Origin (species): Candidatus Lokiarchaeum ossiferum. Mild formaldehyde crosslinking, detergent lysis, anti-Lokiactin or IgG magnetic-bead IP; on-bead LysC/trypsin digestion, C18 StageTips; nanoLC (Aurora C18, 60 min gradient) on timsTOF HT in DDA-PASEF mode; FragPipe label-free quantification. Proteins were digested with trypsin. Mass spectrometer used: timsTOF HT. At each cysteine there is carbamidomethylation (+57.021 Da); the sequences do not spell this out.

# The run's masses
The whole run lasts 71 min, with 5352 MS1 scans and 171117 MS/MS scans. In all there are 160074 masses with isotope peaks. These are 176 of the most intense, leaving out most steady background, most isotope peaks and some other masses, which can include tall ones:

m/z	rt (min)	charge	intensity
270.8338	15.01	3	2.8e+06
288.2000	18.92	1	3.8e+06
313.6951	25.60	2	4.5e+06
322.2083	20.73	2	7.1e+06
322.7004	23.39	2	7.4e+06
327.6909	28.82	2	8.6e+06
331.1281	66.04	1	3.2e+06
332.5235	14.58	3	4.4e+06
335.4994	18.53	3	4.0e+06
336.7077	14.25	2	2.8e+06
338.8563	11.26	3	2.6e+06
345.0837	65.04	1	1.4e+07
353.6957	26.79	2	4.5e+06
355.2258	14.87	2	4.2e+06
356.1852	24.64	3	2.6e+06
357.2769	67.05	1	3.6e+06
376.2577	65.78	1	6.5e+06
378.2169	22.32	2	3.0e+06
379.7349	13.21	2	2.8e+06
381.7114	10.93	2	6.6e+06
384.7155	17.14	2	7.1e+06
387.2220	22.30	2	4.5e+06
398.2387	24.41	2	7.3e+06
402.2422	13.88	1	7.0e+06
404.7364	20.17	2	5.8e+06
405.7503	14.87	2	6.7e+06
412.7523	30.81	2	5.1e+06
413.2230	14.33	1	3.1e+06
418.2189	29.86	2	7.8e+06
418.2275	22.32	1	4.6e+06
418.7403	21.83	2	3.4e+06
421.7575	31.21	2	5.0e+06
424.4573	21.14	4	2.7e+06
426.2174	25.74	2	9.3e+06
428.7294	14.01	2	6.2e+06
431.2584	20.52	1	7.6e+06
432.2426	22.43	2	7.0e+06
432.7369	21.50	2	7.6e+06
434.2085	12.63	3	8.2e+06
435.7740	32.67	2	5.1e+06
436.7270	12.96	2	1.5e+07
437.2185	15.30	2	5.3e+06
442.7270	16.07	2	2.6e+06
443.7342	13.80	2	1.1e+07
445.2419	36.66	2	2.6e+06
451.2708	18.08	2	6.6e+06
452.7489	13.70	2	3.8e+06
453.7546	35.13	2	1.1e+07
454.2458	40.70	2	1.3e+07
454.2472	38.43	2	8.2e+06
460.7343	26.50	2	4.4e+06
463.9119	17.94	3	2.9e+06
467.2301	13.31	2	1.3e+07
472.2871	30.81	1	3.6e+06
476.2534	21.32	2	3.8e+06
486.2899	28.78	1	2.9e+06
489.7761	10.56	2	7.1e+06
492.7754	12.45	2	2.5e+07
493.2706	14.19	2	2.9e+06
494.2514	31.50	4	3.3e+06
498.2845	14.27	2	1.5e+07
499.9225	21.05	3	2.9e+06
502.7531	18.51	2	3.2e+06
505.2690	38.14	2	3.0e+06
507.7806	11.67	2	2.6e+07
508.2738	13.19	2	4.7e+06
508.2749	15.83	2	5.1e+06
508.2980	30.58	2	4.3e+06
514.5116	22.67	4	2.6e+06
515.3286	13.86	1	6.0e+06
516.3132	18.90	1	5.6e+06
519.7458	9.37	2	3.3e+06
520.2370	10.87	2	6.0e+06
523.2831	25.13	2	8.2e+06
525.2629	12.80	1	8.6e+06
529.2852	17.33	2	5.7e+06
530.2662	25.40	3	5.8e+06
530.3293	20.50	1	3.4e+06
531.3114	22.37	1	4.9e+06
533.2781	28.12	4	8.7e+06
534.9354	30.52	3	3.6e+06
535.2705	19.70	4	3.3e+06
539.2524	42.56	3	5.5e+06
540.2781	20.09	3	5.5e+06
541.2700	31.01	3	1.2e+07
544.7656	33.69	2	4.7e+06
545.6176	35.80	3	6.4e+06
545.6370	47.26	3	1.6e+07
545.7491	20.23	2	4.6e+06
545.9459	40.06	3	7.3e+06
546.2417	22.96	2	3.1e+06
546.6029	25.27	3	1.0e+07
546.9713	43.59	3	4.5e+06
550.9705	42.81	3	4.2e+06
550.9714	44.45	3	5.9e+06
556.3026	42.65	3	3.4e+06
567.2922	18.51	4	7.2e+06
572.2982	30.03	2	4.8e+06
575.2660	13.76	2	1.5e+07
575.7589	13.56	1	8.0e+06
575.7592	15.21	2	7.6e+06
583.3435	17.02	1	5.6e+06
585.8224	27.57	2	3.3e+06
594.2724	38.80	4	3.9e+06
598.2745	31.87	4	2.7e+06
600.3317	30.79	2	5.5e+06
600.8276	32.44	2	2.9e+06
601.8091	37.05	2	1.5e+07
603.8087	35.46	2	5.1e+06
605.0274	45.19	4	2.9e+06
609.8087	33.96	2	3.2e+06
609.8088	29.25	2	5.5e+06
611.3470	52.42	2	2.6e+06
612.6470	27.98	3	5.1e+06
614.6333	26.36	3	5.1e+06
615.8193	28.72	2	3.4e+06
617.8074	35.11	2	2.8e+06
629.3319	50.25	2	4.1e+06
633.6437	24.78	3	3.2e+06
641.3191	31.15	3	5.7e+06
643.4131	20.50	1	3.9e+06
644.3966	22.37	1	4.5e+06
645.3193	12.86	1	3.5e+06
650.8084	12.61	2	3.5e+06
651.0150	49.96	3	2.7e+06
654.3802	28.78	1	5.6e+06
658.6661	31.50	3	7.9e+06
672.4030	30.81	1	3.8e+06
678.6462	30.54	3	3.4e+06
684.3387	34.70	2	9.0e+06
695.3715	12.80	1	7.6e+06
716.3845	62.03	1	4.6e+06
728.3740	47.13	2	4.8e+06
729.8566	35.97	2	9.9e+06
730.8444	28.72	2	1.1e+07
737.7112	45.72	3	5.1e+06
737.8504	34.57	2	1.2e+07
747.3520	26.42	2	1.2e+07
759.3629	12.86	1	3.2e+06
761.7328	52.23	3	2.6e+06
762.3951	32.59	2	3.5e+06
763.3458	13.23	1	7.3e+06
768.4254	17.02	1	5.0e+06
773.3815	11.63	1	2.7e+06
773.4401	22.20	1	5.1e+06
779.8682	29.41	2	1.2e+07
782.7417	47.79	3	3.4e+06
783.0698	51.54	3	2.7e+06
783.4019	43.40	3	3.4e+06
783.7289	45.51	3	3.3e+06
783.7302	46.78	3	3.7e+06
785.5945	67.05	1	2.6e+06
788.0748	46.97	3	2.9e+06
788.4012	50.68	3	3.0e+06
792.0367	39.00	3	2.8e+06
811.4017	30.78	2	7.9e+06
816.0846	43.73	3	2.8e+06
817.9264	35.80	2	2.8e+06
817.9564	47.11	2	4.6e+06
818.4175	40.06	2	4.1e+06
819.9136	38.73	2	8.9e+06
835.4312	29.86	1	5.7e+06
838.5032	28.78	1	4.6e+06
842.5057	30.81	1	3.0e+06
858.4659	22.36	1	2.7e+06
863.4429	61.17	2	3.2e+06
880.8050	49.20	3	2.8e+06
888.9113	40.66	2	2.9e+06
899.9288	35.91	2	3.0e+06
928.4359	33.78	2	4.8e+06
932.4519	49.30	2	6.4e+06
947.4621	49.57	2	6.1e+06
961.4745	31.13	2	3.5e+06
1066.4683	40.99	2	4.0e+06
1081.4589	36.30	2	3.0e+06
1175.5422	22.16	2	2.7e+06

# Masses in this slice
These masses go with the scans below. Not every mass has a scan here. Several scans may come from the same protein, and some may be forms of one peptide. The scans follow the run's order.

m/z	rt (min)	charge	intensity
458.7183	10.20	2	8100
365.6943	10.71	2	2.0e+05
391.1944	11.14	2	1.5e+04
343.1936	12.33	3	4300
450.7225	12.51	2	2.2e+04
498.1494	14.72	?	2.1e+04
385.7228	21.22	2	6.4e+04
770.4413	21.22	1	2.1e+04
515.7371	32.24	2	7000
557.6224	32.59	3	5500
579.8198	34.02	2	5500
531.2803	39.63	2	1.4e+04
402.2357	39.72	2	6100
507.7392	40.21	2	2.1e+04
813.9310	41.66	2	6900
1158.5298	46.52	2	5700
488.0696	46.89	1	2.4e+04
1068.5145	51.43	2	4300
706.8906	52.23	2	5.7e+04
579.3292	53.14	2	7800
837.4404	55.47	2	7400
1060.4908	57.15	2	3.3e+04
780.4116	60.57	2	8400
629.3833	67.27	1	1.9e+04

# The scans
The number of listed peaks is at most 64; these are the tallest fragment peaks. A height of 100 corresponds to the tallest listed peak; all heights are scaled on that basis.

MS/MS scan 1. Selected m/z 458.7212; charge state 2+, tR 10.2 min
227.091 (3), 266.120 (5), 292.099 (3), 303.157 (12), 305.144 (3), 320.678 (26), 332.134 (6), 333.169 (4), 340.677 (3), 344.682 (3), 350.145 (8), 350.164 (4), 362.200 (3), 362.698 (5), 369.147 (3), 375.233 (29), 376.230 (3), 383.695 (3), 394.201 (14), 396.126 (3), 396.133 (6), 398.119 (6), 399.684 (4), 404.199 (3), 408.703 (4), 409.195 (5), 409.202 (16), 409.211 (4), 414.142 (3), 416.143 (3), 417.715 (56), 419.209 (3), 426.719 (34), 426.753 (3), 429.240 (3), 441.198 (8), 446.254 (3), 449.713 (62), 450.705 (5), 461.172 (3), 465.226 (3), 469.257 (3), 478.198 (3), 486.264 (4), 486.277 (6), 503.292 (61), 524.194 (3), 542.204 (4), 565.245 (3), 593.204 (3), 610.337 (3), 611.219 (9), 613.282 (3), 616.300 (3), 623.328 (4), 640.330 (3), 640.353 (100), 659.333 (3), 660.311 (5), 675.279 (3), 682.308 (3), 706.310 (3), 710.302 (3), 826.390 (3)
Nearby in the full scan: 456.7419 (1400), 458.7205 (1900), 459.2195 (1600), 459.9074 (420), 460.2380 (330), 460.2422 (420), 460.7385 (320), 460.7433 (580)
Leading candidate: EM[Oxidation]HQSIR
Est. probability: 99%
From: 2-aminoethylphosphonate--pyruvate transaminase (NEF87_002045, A0ABY6HQH5)
Peak identities: 375.233: y3; 503.292: y4; 640.353: y5; 320.678: y5++; 394.201: y6++; 414.142: b3; 542.204: b4; 486.264: y4-NH3; 623.328: y5-NH3; 362.200: y6-CH4SO++; 350.145: b3-CH4SO; 396.133: b3-H2O; 524.194: b4-H2O; 611.219: b5-H2O; 426.719: p-CH4SO++; 449.713: p-H2O++

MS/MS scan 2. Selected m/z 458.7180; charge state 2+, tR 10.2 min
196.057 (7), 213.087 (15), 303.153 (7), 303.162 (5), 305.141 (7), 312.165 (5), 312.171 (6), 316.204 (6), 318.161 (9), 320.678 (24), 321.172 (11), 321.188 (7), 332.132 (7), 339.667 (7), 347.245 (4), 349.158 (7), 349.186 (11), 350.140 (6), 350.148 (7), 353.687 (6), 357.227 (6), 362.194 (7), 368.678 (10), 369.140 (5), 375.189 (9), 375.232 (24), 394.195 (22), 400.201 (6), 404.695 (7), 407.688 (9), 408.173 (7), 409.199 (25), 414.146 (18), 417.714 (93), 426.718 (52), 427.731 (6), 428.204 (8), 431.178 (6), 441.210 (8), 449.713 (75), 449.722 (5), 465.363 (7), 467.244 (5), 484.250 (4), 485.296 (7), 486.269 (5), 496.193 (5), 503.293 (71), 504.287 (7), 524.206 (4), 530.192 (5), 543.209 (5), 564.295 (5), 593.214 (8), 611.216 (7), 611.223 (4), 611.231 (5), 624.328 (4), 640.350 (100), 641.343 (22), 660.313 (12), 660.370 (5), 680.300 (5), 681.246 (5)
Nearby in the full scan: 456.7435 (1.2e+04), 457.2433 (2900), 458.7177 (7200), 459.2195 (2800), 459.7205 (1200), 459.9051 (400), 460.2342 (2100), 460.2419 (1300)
Same precursor as scan 1 and at about the same time. The peaks in common include that scan's b3, y3, y4, y5, y5++ and y6++.
Leading candidate: EM[Oxidation]HQSIR
Est. probability: 95%
From: 2-aminoethylphosphonate--pyruvate transaminase (NEF87_002045, A0ABY6HQH5)
Peak identities: 375.232: y3; 503.293: y4; 640.350: y5; 320.678: y5++; 394.195: y6++; 414.146: b3; 357.227: y3-H2O; 486.269: y4-NH3; 312.165: y5-NH3++; 362.194: y6-CH4SO++; 213.087: b2-CH4SO; 611.223: b5-H2O; 426.718: p-CH4SO++; 449.713: p-H2O++

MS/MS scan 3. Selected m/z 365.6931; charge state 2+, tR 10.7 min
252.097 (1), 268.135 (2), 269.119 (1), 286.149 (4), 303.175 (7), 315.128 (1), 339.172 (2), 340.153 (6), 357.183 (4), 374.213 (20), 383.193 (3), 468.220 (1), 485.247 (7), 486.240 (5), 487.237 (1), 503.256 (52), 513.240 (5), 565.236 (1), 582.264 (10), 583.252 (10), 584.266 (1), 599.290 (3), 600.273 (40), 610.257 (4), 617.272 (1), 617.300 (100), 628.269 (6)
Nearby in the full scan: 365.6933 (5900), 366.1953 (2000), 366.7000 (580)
Leading candidate: unassigned

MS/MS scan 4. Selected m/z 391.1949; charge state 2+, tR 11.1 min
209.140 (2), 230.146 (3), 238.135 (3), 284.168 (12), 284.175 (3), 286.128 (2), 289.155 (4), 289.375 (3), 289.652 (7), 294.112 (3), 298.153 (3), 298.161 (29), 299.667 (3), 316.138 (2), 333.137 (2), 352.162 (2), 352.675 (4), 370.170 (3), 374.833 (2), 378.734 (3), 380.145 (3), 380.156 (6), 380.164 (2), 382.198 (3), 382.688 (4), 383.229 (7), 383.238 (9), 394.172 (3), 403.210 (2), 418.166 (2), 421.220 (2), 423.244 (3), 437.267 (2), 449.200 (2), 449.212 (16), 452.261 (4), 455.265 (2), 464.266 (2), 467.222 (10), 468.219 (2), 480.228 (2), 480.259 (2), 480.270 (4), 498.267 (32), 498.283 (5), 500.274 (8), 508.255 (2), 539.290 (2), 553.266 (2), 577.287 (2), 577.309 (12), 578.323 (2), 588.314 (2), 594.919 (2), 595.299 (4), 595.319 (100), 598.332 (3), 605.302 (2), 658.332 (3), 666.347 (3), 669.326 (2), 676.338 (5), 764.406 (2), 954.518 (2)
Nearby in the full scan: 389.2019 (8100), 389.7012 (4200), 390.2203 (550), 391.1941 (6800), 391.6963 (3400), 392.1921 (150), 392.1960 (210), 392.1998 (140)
Leading candidate: DAPDVHK
Est. probability: 99%
From: Uncharacterized protein (NEF87_002070, A0ABY6HQW4)
Peak identities: 284.168: y2; 383.238: y3; 498.267: y4; 595.319: y5; 298.161: y5++; 666.347: y6; 480.259: y4-H2O; 577.309: y5-H2O; 289.155: y5-H2O++; 289.652: y5-NH3++; 382.198: p-H2O++; 382.688: p-NH3++; 352.162: int DVH; 449.212: int PDVH

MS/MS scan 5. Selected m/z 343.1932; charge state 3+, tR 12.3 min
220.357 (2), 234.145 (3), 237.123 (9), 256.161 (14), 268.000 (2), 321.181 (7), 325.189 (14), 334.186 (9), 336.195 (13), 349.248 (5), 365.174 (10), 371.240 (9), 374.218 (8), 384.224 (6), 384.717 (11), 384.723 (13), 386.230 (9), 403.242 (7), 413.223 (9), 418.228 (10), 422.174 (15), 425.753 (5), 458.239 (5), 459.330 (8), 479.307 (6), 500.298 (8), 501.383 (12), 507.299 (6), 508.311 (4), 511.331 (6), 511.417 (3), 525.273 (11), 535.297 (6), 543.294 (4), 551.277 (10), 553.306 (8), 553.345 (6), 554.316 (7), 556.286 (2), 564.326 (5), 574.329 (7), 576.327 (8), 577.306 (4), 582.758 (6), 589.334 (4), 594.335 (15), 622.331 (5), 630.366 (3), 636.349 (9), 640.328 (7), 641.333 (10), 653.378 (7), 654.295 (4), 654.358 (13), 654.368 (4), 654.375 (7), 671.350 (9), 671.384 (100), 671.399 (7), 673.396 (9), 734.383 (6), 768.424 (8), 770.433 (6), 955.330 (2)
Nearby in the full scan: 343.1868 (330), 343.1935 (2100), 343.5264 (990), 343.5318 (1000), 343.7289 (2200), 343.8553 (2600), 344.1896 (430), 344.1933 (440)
Leading candidate: MKPPRPSSK
Est. probability: 99%
From: Uncharacterized protein (NEF87_002070, A0ABY6HQW4)
Peak identities: 234.145: y2; 321.181: y3; 418.228: y4; 574.329: y5; 671.384: y6; 336.195: y6++; 768.424: y7; 384.723: y7++; 653.378: y6-H2O; 654.358: y6-NH3; 479.307: int KPPR; 535.297: int PPRPS; 622.331: int PPRPSS

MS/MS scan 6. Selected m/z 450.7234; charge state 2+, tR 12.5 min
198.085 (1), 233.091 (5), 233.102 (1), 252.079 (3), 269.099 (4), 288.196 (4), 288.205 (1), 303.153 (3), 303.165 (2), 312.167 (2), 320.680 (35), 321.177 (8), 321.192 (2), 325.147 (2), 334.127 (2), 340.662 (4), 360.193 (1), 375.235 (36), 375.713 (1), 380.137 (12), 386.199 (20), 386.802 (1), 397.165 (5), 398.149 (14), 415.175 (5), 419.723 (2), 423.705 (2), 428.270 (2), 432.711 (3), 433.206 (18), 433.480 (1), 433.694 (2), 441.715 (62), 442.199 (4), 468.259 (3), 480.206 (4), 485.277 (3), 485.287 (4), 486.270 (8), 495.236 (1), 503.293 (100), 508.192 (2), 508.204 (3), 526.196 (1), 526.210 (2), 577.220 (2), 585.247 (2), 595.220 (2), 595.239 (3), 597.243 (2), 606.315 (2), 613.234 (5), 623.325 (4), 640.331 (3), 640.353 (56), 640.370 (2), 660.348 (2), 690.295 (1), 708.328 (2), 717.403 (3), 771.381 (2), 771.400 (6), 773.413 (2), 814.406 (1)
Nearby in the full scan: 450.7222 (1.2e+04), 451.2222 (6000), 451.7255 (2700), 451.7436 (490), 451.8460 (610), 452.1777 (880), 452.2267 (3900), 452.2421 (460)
Compared with scan 2, the neutral mass is about 15.99 Da lighter. Shared peaks include scan 2's y3, y4, y5 and y5++. Shifted by that mass, divided by the ion's charge: that scan's b3 to 398.149, y6++ to 386.199.
Leading candidate: EMHQSIR
Est. probability: 99%
From: 2-aminoethylphosphonate--pyruvate transaminase (NEF87_002045, A0ABY6HQH5)
Peak identities: 288.205: y2; 375.235: y3; 503.293: y4; 640.353: y5; 320.680: y5++; 771.400: y6; 386.199: y6++; 398.149: b3; 526.210: b4; 613.234: b5; 485.287: y4-H2O; 486.270: y4-NH3; 623.325: y5-NH3; 312.167: y5-NH3++; 380.137: b3-H2O; 508.192: b4-H2O; 585.247: a5; 441.715: p-H2O++; 397.165: int MHQ

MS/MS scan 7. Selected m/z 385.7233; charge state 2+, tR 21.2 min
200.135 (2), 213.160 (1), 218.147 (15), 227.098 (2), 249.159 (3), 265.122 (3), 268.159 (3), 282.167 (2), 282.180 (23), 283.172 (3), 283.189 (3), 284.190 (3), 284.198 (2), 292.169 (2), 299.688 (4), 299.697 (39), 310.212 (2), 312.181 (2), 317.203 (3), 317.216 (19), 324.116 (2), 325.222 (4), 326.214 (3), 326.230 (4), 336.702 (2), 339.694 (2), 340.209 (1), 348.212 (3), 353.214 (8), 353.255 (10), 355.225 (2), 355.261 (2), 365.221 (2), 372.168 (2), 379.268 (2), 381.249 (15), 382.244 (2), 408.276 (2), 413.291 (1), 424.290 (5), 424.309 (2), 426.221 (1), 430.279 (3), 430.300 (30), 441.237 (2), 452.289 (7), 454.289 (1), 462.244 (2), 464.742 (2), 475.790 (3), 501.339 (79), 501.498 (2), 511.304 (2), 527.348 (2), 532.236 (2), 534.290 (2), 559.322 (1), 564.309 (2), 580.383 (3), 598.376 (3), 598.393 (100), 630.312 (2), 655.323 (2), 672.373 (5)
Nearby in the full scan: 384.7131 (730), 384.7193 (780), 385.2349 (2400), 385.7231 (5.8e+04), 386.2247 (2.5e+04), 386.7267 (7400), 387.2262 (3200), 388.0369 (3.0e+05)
Leading candidate: GDPALVAK
Est. probability: 99%
From: 2-aminoethylphosphonate--pyruvate transaminase (NEF87_002045, A0ABY6HQH5)
Peak identities: 218.147: y2; 317.216: y3; 430.300: y4; 501.339: y5; 598.393: y6; 299.697: y6++; 348.212: y7-H2O++; 213.160: int LV; 282.180: int PAL; 381.249: int PALV

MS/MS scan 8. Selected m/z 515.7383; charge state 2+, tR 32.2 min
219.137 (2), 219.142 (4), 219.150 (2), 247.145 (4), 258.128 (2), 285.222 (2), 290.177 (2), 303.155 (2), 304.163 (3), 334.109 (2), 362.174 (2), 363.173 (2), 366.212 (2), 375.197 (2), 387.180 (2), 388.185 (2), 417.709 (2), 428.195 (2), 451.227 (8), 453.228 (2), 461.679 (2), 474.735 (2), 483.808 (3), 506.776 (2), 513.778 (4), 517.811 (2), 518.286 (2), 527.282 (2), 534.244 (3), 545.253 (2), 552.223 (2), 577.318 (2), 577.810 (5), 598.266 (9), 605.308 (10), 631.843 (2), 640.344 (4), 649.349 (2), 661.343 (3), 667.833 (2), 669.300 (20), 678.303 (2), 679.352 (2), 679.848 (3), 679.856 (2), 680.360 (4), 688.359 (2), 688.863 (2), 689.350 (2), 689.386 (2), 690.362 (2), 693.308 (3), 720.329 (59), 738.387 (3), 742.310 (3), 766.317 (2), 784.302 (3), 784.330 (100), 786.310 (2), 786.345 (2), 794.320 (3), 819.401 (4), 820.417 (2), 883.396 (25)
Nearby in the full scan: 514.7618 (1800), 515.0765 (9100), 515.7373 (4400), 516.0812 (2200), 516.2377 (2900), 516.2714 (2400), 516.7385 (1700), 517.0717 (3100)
Leading candidate: FVDAM[Oxidation]FER
Est. probability: 99%
From: 2-aminoethylphosphonate--pyruvate transaminase (NEF87_002045, A0ABY6HQH5)
Peak identities: 304.163: y2; 451.227: y3; 598.266: y4; 669.300: y5; 784.330: y6; 883.396: y7; 247.145: b2; 362.174: b3; 605.308: y5-CH4SO; 720.329: y6-CH4SO; 766.317: y6-H2O; 819.401: y7-CH4SO; 219.150: a2; 334.109: int DAM[Oxidation]

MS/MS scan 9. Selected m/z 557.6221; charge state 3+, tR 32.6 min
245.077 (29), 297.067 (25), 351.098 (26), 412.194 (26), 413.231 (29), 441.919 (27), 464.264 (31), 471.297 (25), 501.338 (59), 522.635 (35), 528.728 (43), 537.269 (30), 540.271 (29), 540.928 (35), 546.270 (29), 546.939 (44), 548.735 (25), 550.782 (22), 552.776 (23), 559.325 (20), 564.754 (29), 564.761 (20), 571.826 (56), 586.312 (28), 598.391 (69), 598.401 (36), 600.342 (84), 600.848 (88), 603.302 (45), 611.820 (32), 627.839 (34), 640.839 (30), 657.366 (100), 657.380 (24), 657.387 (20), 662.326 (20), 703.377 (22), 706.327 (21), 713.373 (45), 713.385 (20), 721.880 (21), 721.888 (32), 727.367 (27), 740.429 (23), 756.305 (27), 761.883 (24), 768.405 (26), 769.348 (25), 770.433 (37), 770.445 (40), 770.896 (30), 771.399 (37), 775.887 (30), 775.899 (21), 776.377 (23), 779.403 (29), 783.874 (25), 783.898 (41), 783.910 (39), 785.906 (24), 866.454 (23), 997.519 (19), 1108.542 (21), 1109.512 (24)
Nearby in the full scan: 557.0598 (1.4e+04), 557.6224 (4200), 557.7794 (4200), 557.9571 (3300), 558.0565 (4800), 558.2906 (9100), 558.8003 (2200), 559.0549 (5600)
Leading candidate: NNENGPFKGDPALVAK
Est. probability: 99%
From: 2-aminoethylphosphonate--pyruvate transaminase (NEF87_002045, A0ABY6HQH5)
Peak identities: 501.338: y5; 598.391: y6; 770.445: y8; 571.826: y11++; 600.342: y12++; 657.366: y13++; 721.888: y14++; 727.367: b14++; 713.373: y14-NH3++; 756.305: b7-NH3; 528.728: b10-NH3++; 600.848: y12++ iso1

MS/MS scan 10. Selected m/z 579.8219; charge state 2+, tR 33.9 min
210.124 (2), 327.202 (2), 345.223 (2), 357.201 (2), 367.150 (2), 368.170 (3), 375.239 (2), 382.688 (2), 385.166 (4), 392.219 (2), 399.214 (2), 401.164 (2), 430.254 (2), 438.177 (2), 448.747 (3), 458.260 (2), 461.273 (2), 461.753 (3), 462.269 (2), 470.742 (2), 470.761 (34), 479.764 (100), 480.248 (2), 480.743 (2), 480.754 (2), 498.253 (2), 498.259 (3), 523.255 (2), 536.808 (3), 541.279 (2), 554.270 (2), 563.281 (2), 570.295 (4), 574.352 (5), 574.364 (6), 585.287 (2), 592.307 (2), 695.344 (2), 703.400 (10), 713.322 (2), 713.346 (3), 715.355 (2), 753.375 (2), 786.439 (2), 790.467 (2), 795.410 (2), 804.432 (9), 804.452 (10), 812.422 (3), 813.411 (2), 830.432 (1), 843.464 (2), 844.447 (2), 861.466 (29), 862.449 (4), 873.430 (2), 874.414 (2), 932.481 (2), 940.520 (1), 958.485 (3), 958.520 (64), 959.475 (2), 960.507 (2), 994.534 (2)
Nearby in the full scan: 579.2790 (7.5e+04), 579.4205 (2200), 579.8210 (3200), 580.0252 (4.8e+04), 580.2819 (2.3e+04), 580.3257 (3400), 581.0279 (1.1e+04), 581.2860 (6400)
Leading candidate: SLPGTELSQVK
Est. probability: 99%
From: Glycine cleavage system H protein (NEF87_003579, A0ABY6HXX6)
Peak identities: 461.273: y4; 574.352: y5; 703.400: y6; 804.452: y7; 861.466: y8; 958.520: y9; 479.764: y9++; 585.287: b6; 786.439: y7-H2O; 843.464: y8-H2O; 844.447: y8-NH3; 940.520: y9-H2O; 470.761: y9-H2O++; 498.259: int PGTEL

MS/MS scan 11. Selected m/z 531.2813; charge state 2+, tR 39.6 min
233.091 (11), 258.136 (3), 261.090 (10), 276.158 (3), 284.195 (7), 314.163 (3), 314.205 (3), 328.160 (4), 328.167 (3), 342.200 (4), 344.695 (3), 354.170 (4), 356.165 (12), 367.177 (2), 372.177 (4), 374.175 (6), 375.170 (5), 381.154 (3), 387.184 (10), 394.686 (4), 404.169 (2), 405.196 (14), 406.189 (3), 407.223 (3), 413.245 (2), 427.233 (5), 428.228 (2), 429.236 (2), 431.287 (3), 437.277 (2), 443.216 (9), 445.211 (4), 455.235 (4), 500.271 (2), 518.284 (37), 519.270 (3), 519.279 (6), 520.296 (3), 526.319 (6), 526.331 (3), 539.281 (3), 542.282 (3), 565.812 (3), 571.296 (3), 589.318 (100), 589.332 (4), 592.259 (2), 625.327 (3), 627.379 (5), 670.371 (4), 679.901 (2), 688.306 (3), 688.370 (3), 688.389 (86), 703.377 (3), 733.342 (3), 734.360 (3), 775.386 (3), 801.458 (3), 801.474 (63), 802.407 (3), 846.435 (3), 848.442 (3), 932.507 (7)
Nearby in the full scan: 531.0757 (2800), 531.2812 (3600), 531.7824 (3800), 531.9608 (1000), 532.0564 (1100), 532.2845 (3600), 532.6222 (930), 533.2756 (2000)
Leading candidate: EMLVALEEK
Est. probability: 99%
From: Uncharacterized protein (NEF87_002070, A0ABY6HQW4)
Peak identities: 276.158: y2; 405.196: y3; 518.284: y4; 589.318: y5; 688.389: y6; 344.695: y6++; 801.474: y7; 932.507: y8; 261.090: b2; 374.175: b3; 387.184: y3-H2O; 500.271: y4-H2O; 670.371: y6-H2O; 356.165: b3-H2O; 455.235: b4-H2O; 284.195: int LVA; 372.177: int LEE; 443.216: int ALEE

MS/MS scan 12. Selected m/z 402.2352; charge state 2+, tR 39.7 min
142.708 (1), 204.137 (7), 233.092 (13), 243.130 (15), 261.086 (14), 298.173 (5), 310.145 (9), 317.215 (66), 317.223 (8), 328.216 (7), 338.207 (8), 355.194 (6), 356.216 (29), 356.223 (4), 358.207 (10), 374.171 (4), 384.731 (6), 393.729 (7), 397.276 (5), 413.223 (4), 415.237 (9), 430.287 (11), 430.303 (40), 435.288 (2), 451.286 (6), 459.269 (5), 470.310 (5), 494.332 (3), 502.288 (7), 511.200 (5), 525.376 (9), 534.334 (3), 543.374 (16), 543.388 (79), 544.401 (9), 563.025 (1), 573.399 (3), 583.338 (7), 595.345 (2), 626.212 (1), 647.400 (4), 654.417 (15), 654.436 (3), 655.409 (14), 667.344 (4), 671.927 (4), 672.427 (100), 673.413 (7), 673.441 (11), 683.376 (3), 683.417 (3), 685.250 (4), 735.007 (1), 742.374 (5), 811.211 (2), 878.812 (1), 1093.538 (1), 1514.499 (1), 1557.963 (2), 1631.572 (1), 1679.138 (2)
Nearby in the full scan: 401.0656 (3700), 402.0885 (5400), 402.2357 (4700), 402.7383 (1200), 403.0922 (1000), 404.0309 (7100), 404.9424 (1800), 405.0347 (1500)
Leading candidate: MELILGK
Est. probability: 99%
From: Glycine cleavage system H protein (NEF87_003579, A0ABY6HXX6)
Peak identities: 204.137: y2; 317.215: y3; 430.303: y4; 543.388: y5; 672.427: y6; 261.086: b2; 374.171: b3; 654.417: y6-H2O; 655.409: y6-NH3; 233.092: a2; 393.729: p-NH3++; 338.207: int ELI-H2O; 356.216: int ELI

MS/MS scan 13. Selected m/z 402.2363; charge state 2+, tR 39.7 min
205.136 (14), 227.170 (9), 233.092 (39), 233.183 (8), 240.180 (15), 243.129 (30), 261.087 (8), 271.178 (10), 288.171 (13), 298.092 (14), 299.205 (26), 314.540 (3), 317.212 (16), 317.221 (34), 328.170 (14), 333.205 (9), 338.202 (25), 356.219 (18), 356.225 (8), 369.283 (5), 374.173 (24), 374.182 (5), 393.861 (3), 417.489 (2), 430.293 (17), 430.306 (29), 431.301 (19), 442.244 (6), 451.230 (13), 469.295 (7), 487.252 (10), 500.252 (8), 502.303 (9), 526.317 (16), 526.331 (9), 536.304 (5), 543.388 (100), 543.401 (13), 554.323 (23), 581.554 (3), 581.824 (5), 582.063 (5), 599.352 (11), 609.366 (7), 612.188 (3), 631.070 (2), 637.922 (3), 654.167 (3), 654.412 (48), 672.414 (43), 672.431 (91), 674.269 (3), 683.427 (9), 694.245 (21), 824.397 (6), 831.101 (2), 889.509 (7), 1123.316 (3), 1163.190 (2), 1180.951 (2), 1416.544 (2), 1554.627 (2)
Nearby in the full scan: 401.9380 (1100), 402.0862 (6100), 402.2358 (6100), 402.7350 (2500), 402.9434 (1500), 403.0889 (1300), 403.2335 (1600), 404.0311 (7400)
The same precursor as scan 12 and at about the same time. Recurring here: that scan's b2, b3, y3, y4, y5 and y6.
Leading candidate: MELILGK
Est. probability: 95%
From: Glycine cleavage system H protein (NEF87_003579, A0ABY6HXX6)
Peak identities: 317.221: y3; 430.306: y4; 543.388: y5; 672.431: y6; 261.087: b2; 374.173: b3; 487.252: b4; 654.412: y6-H2O; 233.092: a2; 356.219: int ELI

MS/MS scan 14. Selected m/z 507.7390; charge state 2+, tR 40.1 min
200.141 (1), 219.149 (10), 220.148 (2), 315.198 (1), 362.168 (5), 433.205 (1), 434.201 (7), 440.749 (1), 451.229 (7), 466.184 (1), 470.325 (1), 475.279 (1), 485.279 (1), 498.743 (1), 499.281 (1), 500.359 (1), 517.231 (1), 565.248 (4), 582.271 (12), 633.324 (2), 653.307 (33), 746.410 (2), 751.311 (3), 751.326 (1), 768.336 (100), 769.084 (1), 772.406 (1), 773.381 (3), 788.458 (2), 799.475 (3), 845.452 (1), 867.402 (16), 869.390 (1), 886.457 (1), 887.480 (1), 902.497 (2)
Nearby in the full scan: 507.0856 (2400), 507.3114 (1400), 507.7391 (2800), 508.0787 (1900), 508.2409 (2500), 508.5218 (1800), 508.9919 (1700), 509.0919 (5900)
Against scan 8, this peptide measures about 16.00 Da lighter. The peaks in common include that scan's b3 and y3. Moved by the same mass: scan 8's y4 to 582.271, y5 to 653.307, y6 to 768.336, y7 to 867.402.
Leading candidate: FVDAMFER
Est. probability: 99%
From: 2-aminoethylphosphonate--pyruvate transaminase (NEF87_002045, A0ABY6HQH5)
Peak identities: 451.229: y3; 582.271: y4; 653.307: y5; 768.336: y6; 867.402: y7; 434.201: y7++; 362.168: b3; 433.205: b4; 565.248: y4-NH3; 751.311: y6-NH3; 219.149: a2

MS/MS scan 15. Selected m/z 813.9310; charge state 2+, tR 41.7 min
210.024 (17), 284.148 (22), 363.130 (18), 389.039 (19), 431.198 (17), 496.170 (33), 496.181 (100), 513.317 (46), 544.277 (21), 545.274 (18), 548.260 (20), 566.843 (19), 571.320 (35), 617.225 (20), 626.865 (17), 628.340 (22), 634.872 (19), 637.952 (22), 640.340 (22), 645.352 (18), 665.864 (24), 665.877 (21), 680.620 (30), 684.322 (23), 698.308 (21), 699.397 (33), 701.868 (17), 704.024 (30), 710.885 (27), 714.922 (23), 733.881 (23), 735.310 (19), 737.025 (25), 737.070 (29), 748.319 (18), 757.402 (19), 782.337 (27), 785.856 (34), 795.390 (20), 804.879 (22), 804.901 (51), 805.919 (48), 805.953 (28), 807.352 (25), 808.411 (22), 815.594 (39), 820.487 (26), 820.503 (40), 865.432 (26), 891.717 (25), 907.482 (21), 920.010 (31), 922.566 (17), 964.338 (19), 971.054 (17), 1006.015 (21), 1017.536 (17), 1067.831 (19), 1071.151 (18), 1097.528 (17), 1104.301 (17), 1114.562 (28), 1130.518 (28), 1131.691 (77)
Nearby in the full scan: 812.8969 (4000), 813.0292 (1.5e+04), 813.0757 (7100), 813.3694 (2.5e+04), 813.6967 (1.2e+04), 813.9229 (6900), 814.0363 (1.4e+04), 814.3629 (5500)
Leading candidate: NDEHPITPPIPQIR
Est. probability: 90%
From: 2-aminoethylphosphonate--pyruvate transaminase (NEF87_002045, A0ABY6HQH5)
Peak identities: 513.317: y4; 820.503: y7; 1131.691: y10; 634.872: y11++; 699.397: y12++; 496.181: b4; 807.352: b7; 1114.562: b10; 1097.528: b10-NH3

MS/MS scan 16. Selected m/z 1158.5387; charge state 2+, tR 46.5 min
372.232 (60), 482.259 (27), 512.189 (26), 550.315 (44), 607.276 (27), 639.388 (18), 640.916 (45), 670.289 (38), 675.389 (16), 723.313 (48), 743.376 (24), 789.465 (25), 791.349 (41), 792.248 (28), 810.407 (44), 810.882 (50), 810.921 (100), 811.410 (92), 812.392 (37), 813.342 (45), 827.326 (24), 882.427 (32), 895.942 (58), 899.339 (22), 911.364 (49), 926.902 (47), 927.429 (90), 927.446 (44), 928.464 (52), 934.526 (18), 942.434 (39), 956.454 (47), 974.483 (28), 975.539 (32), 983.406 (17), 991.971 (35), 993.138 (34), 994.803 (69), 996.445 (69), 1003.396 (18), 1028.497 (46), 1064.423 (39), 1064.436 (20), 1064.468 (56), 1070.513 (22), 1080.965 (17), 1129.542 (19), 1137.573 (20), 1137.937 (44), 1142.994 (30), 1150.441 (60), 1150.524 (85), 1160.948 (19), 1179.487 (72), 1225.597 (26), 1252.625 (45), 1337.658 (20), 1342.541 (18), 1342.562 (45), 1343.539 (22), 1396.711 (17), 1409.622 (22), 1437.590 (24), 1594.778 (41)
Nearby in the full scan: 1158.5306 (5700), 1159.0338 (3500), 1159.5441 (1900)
Leading candidate: VYASDADDQVDYGEIGFVQPK
Est. probability: 90%
From: Uncharacterized protein (NEF87_001327, A0ABY6HQ80)
Peak identities: 372.232: y3; 675.389: y6; 1252.625: y11; 1594.778: y14; 991.971: y18++; 607.276: b6; 1064.468: b10; 1179.487: b11; 1342.541: b12; 882.427: y16-NH3++; 1343.539: b12 iso1

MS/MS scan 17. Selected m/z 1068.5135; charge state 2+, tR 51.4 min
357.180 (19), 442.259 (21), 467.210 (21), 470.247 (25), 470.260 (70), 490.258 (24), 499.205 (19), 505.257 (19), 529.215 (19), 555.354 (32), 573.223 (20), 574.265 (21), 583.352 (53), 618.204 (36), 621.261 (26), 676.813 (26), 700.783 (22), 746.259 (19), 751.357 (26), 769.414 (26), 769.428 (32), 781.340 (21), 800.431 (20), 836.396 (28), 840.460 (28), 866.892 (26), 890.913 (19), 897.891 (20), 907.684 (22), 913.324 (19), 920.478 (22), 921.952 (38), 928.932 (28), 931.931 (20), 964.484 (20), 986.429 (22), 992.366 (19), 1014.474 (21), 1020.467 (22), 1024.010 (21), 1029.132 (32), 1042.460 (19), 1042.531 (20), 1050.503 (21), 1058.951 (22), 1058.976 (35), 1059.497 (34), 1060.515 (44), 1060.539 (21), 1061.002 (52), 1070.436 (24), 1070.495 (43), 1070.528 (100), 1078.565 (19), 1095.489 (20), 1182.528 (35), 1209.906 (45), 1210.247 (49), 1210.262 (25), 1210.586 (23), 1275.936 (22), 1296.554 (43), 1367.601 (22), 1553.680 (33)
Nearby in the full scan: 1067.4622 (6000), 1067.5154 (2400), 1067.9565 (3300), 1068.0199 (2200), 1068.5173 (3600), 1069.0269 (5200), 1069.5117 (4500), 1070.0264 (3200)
Leading candidate: NEILIWANSGSGIM[Oxidation]EACVR
Est. probability: 99%
From: 2-aminoethylphosphonate--pyruvate transaminase (NEF87_002045, A0ABY6HQH5)
Peak identities: 505.257: y4; 781.340: y6; 1095.489: y10; 1182.528: y11; 1296.554: y12; 1367.601: y13; 1553.680: y14; 357.180: b3; 470.260: b4; 583.352: b5; 769.428: b6; 840.460: b7; 1020.467: y9-H2O; 555.354: a5; 1059.497: p-H2O++

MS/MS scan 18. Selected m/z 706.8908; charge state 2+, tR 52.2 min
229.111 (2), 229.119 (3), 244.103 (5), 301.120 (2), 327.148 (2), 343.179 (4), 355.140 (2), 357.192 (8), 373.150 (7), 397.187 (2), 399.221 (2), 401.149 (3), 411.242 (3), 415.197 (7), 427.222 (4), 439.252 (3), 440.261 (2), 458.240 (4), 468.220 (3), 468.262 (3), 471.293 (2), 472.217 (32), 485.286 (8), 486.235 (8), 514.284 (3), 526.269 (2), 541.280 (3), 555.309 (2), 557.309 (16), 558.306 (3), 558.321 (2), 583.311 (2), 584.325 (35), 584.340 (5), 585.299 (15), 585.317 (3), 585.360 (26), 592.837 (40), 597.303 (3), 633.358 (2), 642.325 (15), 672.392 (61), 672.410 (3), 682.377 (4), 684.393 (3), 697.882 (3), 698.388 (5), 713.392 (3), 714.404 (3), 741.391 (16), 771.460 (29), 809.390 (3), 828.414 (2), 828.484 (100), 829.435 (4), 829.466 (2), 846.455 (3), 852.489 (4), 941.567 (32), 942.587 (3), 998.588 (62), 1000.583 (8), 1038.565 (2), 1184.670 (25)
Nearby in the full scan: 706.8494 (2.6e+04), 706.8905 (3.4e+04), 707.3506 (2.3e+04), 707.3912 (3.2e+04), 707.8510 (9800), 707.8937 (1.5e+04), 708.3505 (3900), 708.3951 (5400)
Leading candidate: VEWGLGVSPELVK
Est. probability: 99%
From: 2-aminoethylphosphonate--pyruvate transaminase (NEF87_002045, A0ABY6HQH5)
Peak identities: 585.360: y5; 672.392: y6; 771.460: y7; 828.484: y8; 941.567: y9; 471.293: y9++; 998.588: y10; 1184.670: y11; 592.837: y11++; 229.119: b2; 415.197: b3; 472.217: b4; 585.299: b5; 642.325: b6; 741.391: b7; 828.414: b8; 584.325: y11-NH3++; 397.187: b3-H2O; 557.309: a5; 697.882: p-H2O++; 698.388: p-NH3++; 355.140: int EWG-H2O; 357.192: int WGL; 373.150: int EWG; 439.252: int PELV; 486.235: int EWGL

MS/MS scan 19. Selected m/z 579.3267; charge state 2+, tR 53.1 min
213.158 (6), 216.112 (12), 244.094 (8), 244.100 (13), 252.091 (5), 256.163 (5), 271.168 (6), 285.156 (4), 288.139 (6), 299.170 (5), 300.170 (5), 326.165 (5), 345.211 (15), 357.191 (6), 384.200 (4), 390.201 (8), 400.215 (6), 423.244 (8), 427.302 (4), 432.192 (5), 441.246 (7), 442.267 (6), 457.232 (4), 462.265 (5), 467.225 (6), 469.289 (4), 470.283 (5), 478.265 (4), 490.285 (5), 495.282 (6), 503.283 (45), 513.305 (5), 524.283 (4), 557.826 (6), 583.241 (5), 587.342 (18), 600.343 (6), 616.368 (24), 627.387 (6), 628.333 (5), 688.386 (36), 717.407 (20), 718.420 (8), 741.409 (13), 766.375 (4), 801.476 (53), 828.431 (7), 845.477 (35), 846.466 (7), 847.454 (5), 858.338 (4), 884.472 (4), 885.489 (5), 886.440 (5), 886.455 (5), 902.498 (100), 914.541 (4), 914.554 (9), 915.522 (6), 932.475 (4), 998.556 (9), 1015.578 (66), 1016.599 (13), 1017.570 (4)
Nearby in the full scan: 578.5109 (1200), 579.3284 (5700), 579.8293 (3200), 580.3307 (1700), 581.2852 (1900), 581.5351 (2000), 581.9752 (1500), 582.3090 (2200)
Leading candidate: GWLITLEPTK
Est. probability: 95%
From: Glycine cleavage system H protein (NEF87_003579, A0ABY6HXX6)
Peak identities: 345.211: y3; 587.342: y5; 688.386: y6; 801.476: y7; 914.554: y8; 357.191: b3; 470.283: b4; 457.232: y4-NH3; 216.112: a2

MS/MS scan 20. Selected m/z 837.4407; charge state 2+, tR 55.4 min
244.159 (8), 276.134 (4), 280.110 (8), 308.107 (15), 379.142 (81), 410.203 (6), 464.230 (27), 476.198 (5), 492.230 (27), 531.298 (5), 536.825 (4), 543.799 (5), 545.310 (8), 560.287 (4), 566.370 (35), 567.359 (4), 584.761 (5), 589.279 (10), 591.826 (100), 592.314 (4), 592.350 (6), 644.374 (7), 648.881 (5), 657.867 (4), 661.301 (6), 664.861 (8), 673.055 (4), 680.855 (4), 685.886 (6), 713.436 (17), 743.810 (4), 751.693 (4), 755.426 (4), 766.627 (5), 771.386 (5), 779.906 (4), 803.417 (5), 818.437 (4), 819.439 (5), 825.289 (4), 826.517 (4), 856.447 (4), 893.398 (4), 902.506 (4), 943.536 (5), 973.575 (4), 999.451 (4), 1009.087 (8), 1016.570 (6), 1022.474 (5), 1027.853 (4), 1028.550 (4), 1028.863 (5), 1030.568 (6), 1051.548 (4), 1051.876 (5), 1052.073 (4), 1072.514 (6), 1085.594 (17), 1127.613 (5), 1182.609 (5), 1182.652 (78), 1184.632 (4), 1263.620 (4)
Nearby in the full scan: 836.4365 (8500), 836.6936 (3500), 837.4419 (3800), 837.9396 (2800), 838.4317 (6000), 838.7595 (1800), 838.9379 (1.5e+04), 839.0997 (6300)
Leading candidate: CFALPPGIAVSAISDR
Est. probability: 90%
From: 2-aminoethylphosphonate--pyruvate transaminase (NEF87_002045, A0ABY6HQH5)
Peak identities: 818.437: y8; 1085.594: y11; 1182.652: y12; 591.826: y12++; 308.107: b2; 379.142: b3; 492.230: b4; 589.279: b5; 856.447: b8; 1184.632: b12; 280.110: a2; 464.230: a4

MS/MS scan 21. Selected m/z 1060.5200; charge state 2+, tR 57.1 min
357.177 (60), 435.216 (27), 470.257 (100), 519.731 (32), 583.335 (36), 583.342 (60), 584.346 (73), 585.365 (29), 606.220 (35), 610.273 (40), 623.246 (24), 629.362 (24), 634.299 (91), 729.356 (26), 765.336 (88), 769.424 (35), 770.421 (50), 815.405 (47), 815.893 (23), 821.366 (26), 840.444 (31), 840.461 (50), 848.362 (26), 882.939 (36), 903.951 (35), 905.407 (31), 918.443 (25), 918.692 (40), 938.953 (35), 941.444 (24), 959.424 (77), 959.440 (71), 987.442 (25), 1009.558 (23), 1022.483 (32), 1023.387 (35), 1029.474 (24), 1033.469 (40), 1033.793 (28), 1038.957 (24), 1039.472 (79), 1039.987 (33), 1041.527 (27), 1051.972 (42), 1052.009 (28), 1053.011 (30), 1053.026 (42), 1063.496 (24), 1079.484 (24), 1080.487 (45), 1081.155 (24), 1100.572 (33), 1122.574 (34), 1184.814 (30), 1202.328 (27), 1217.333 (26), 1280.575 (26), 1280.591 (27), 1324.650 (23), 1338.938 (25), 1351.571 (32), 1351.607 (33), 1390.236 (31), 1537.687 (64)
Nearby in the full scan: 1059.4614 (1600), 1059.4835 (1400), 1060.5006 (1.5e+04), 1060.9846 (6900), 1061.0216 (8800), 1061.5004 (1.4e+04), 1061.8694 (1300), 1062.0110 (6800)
Against scan 17, the neutral mass is about 15.99 Da lighter. Shared peaks include scan 17's b3, b4, b5, b6 and b7. Shifted by that mass: that scan's y6 to 765.336, y10 to 1079.484, y12 to 1280.575, y13 to 1351.607, y14 to 1537.687.
Leading candidate: NEILIWANSGSGIMEACVR
Est. probability: 99%
From: 2-aminoethylphosphonate--pyruvate transaminase (NEF87_002045, A0ABY6HQH5)
Peak identities: 634.299: y5; 765.336: y6; 1022.483: y9; 1079.484: y10; 1280.575: y12; 1351.607: y13; 1537.687: y14; 357.177: b3; 470.257: b4; 583.342: b5; 769.424: b6; 840.461: b7; 1041.527: b9; 1052.009: p-NH3++

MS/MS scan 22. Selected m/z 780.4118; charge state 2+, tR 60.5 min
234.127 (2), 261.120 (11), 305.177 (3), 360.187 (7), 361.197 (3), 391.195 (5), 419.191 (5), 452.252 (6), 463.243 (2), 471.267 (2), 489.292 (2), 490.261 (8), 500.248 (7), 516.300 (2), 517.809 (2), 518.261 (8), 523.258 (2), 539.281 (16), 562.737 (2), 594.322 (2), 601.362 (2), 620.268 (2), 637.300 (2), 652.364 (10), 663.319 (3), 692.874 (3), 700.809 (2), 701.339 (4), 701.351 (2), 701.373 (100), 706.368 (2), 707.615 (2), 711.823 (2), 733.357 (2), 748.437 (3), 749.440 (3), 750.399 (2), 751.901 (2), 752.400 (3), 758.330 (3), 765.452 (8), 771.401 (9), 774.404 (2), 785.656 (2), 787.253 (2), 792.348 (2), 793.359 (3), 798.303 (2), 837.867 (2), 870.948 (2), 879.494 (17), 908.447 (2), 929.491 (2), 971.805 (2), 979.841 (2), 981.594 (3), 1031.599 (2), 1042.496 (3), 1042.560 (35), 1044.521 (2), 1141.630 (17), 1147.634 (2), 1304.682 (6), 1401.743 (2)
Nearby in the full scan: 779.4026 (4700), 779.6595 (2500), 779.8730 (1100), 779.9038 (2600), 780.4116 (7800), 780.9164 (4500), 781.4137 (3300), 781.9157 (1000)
Leading candidate: GTPYVYNLLSFASK
Est. probability: 99%
From: Uncharacterized protein (NEF87_002070, A0ABY6HQW4)
Peak identities: 305.177: y3; 452.252: y4; 539.281: y5; 652.364: y6; 765.452: y7; 879.494: y8; 1042.560: y9; 1141.630: y10; 1304.682: y11; 1401.743: y12; 701.373: y12++; 751.901: y13++; 419.191: b4; 518.261: b5; 908.447: b8; 748.437: y7-NH3; 692.874: y12-NH3++; 500.248: b5-H2O; 663.319: b6-H2O; 391.195: a4; 771.401: p-H2O++; 523.258: int PYVY; 637.300: int PYVYN; 752.400: y13++ iso1

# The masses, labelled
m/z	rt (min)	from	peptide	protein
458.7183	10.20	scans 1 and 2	EM[Oxidation]HQSIR	2-aminoethylphosphonate--pyruvate transaminase (A0ABY6HQH5)
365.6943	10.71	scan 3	unassigned	-
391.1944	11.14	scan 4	DAPDVHK	Uncharacterized protein (A0ABY6HQW4)
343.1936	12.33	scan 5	MKPPRPSSK	Uncharacterized protein (A0ABY6HQW4)
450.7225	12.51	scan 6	EMHQSIR	2-aminoethylphosphonate--pyruvate transaminase (A0ABY6HQH5)
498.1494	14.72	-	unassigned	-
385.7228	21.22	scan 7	GDPALVAK	2-aminoethylphosphonate--pyruvate transaminase (A0ABY6HQH5)
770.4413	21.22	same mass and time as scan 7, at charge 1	GDPALVAK	2-aminoethylphosphonate--pyruvate transaminase (A0ABY6HQH5)
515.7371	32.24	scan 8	FVDAM[Oxidation]FER	2-aminoethylphosphonate--pyruvate transaminase (A0ABY6HQH5)
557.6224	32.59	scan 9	NNENGPFKGDPALVAK	2-aminoethylphosphonate--pyruvate transaminase (A0ABY6HQH5)
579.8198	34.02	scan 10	SLPGTELSQVK	Glycine cleavage system H protein (A0ABY6HXX6)
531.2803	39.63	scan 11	EMLVALEEK	Uncharacterized protein (A0ABY6HQW4)
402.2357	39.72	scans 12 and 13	MELILGK	Glycine cleavage system H protein (A0ABY6HXX6)
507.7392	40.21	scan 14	FVDAMFER	2-aminoethylphosphonate--pyruvate transaminase (A0ABY6HQH5)
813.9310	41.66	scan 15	NDEHPITPPIPQIR	2-aminoethylphosphonate--pyruvate transaminase (A0ABY6HQH5)
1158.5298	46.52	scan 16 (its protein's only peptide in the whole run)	VYASDADDQVDYGEIGFVQPK	Uncharacterized protein (A0ABY6HQ80) (rests on one peptide)
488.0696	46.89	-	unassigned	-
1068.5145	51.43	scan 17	NEILIWANSGSGIM[Oxidation]EACVR	2-aminoethylphosphonate--pyruvate transaminase (A0ABY6HQH5)
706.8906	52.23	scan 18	VEWGLGVSPELVK	2-aminoethylphosphonate--pyruvate transaminase (A0ABY6HQH5)
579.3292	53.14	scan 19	GWLITLEPTK	Glycine cleavage system H protein (A0ABY6HXX6)
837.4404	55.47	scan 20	CFALPPGIAVSAISDR	2-aminoethylphosphonate--pyruvate transaminase (A0ABY6HQH5)
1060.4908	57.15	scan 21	NEILIWANSGSGIMEACVR	2-aminoethylphosphonate--pyruvate transaminase (A0ABY6HQH5)
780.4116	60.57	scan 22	GTPYVYNLLSFASK	Uncharacterized protein (A0ABY6HQW4)
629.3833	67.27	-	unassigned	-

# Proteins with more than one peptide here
- Scans 1, 2, 6, 7, 8, 9, 14, 15, 17, 18, 20 and 21: 8 peptides of 2-aminoethylphosphonate--pyruvate transaminase (NEF87_002045, A0ABY6HQH5). These scans cover residues 45-51, 62-80, 117-129, 201-216, 242-255 and 310-333 of its 379 residues.
- Scans 4, 5, 11 and 22: 4 peptides of Uncharacterized protein (NEF87_002070, A0ABY6HQW4). These scans cover residues 20-26, 125-147 and 157-165 of its 266 residues.
- Scans 10, 12, 13 and 19: 3 peptides of Glycine cleavage system H protein (NEF87_003579, A0ABY6HXX6). These scans cover residues 1-7, 56-66 and 121-130 of its 152 residues.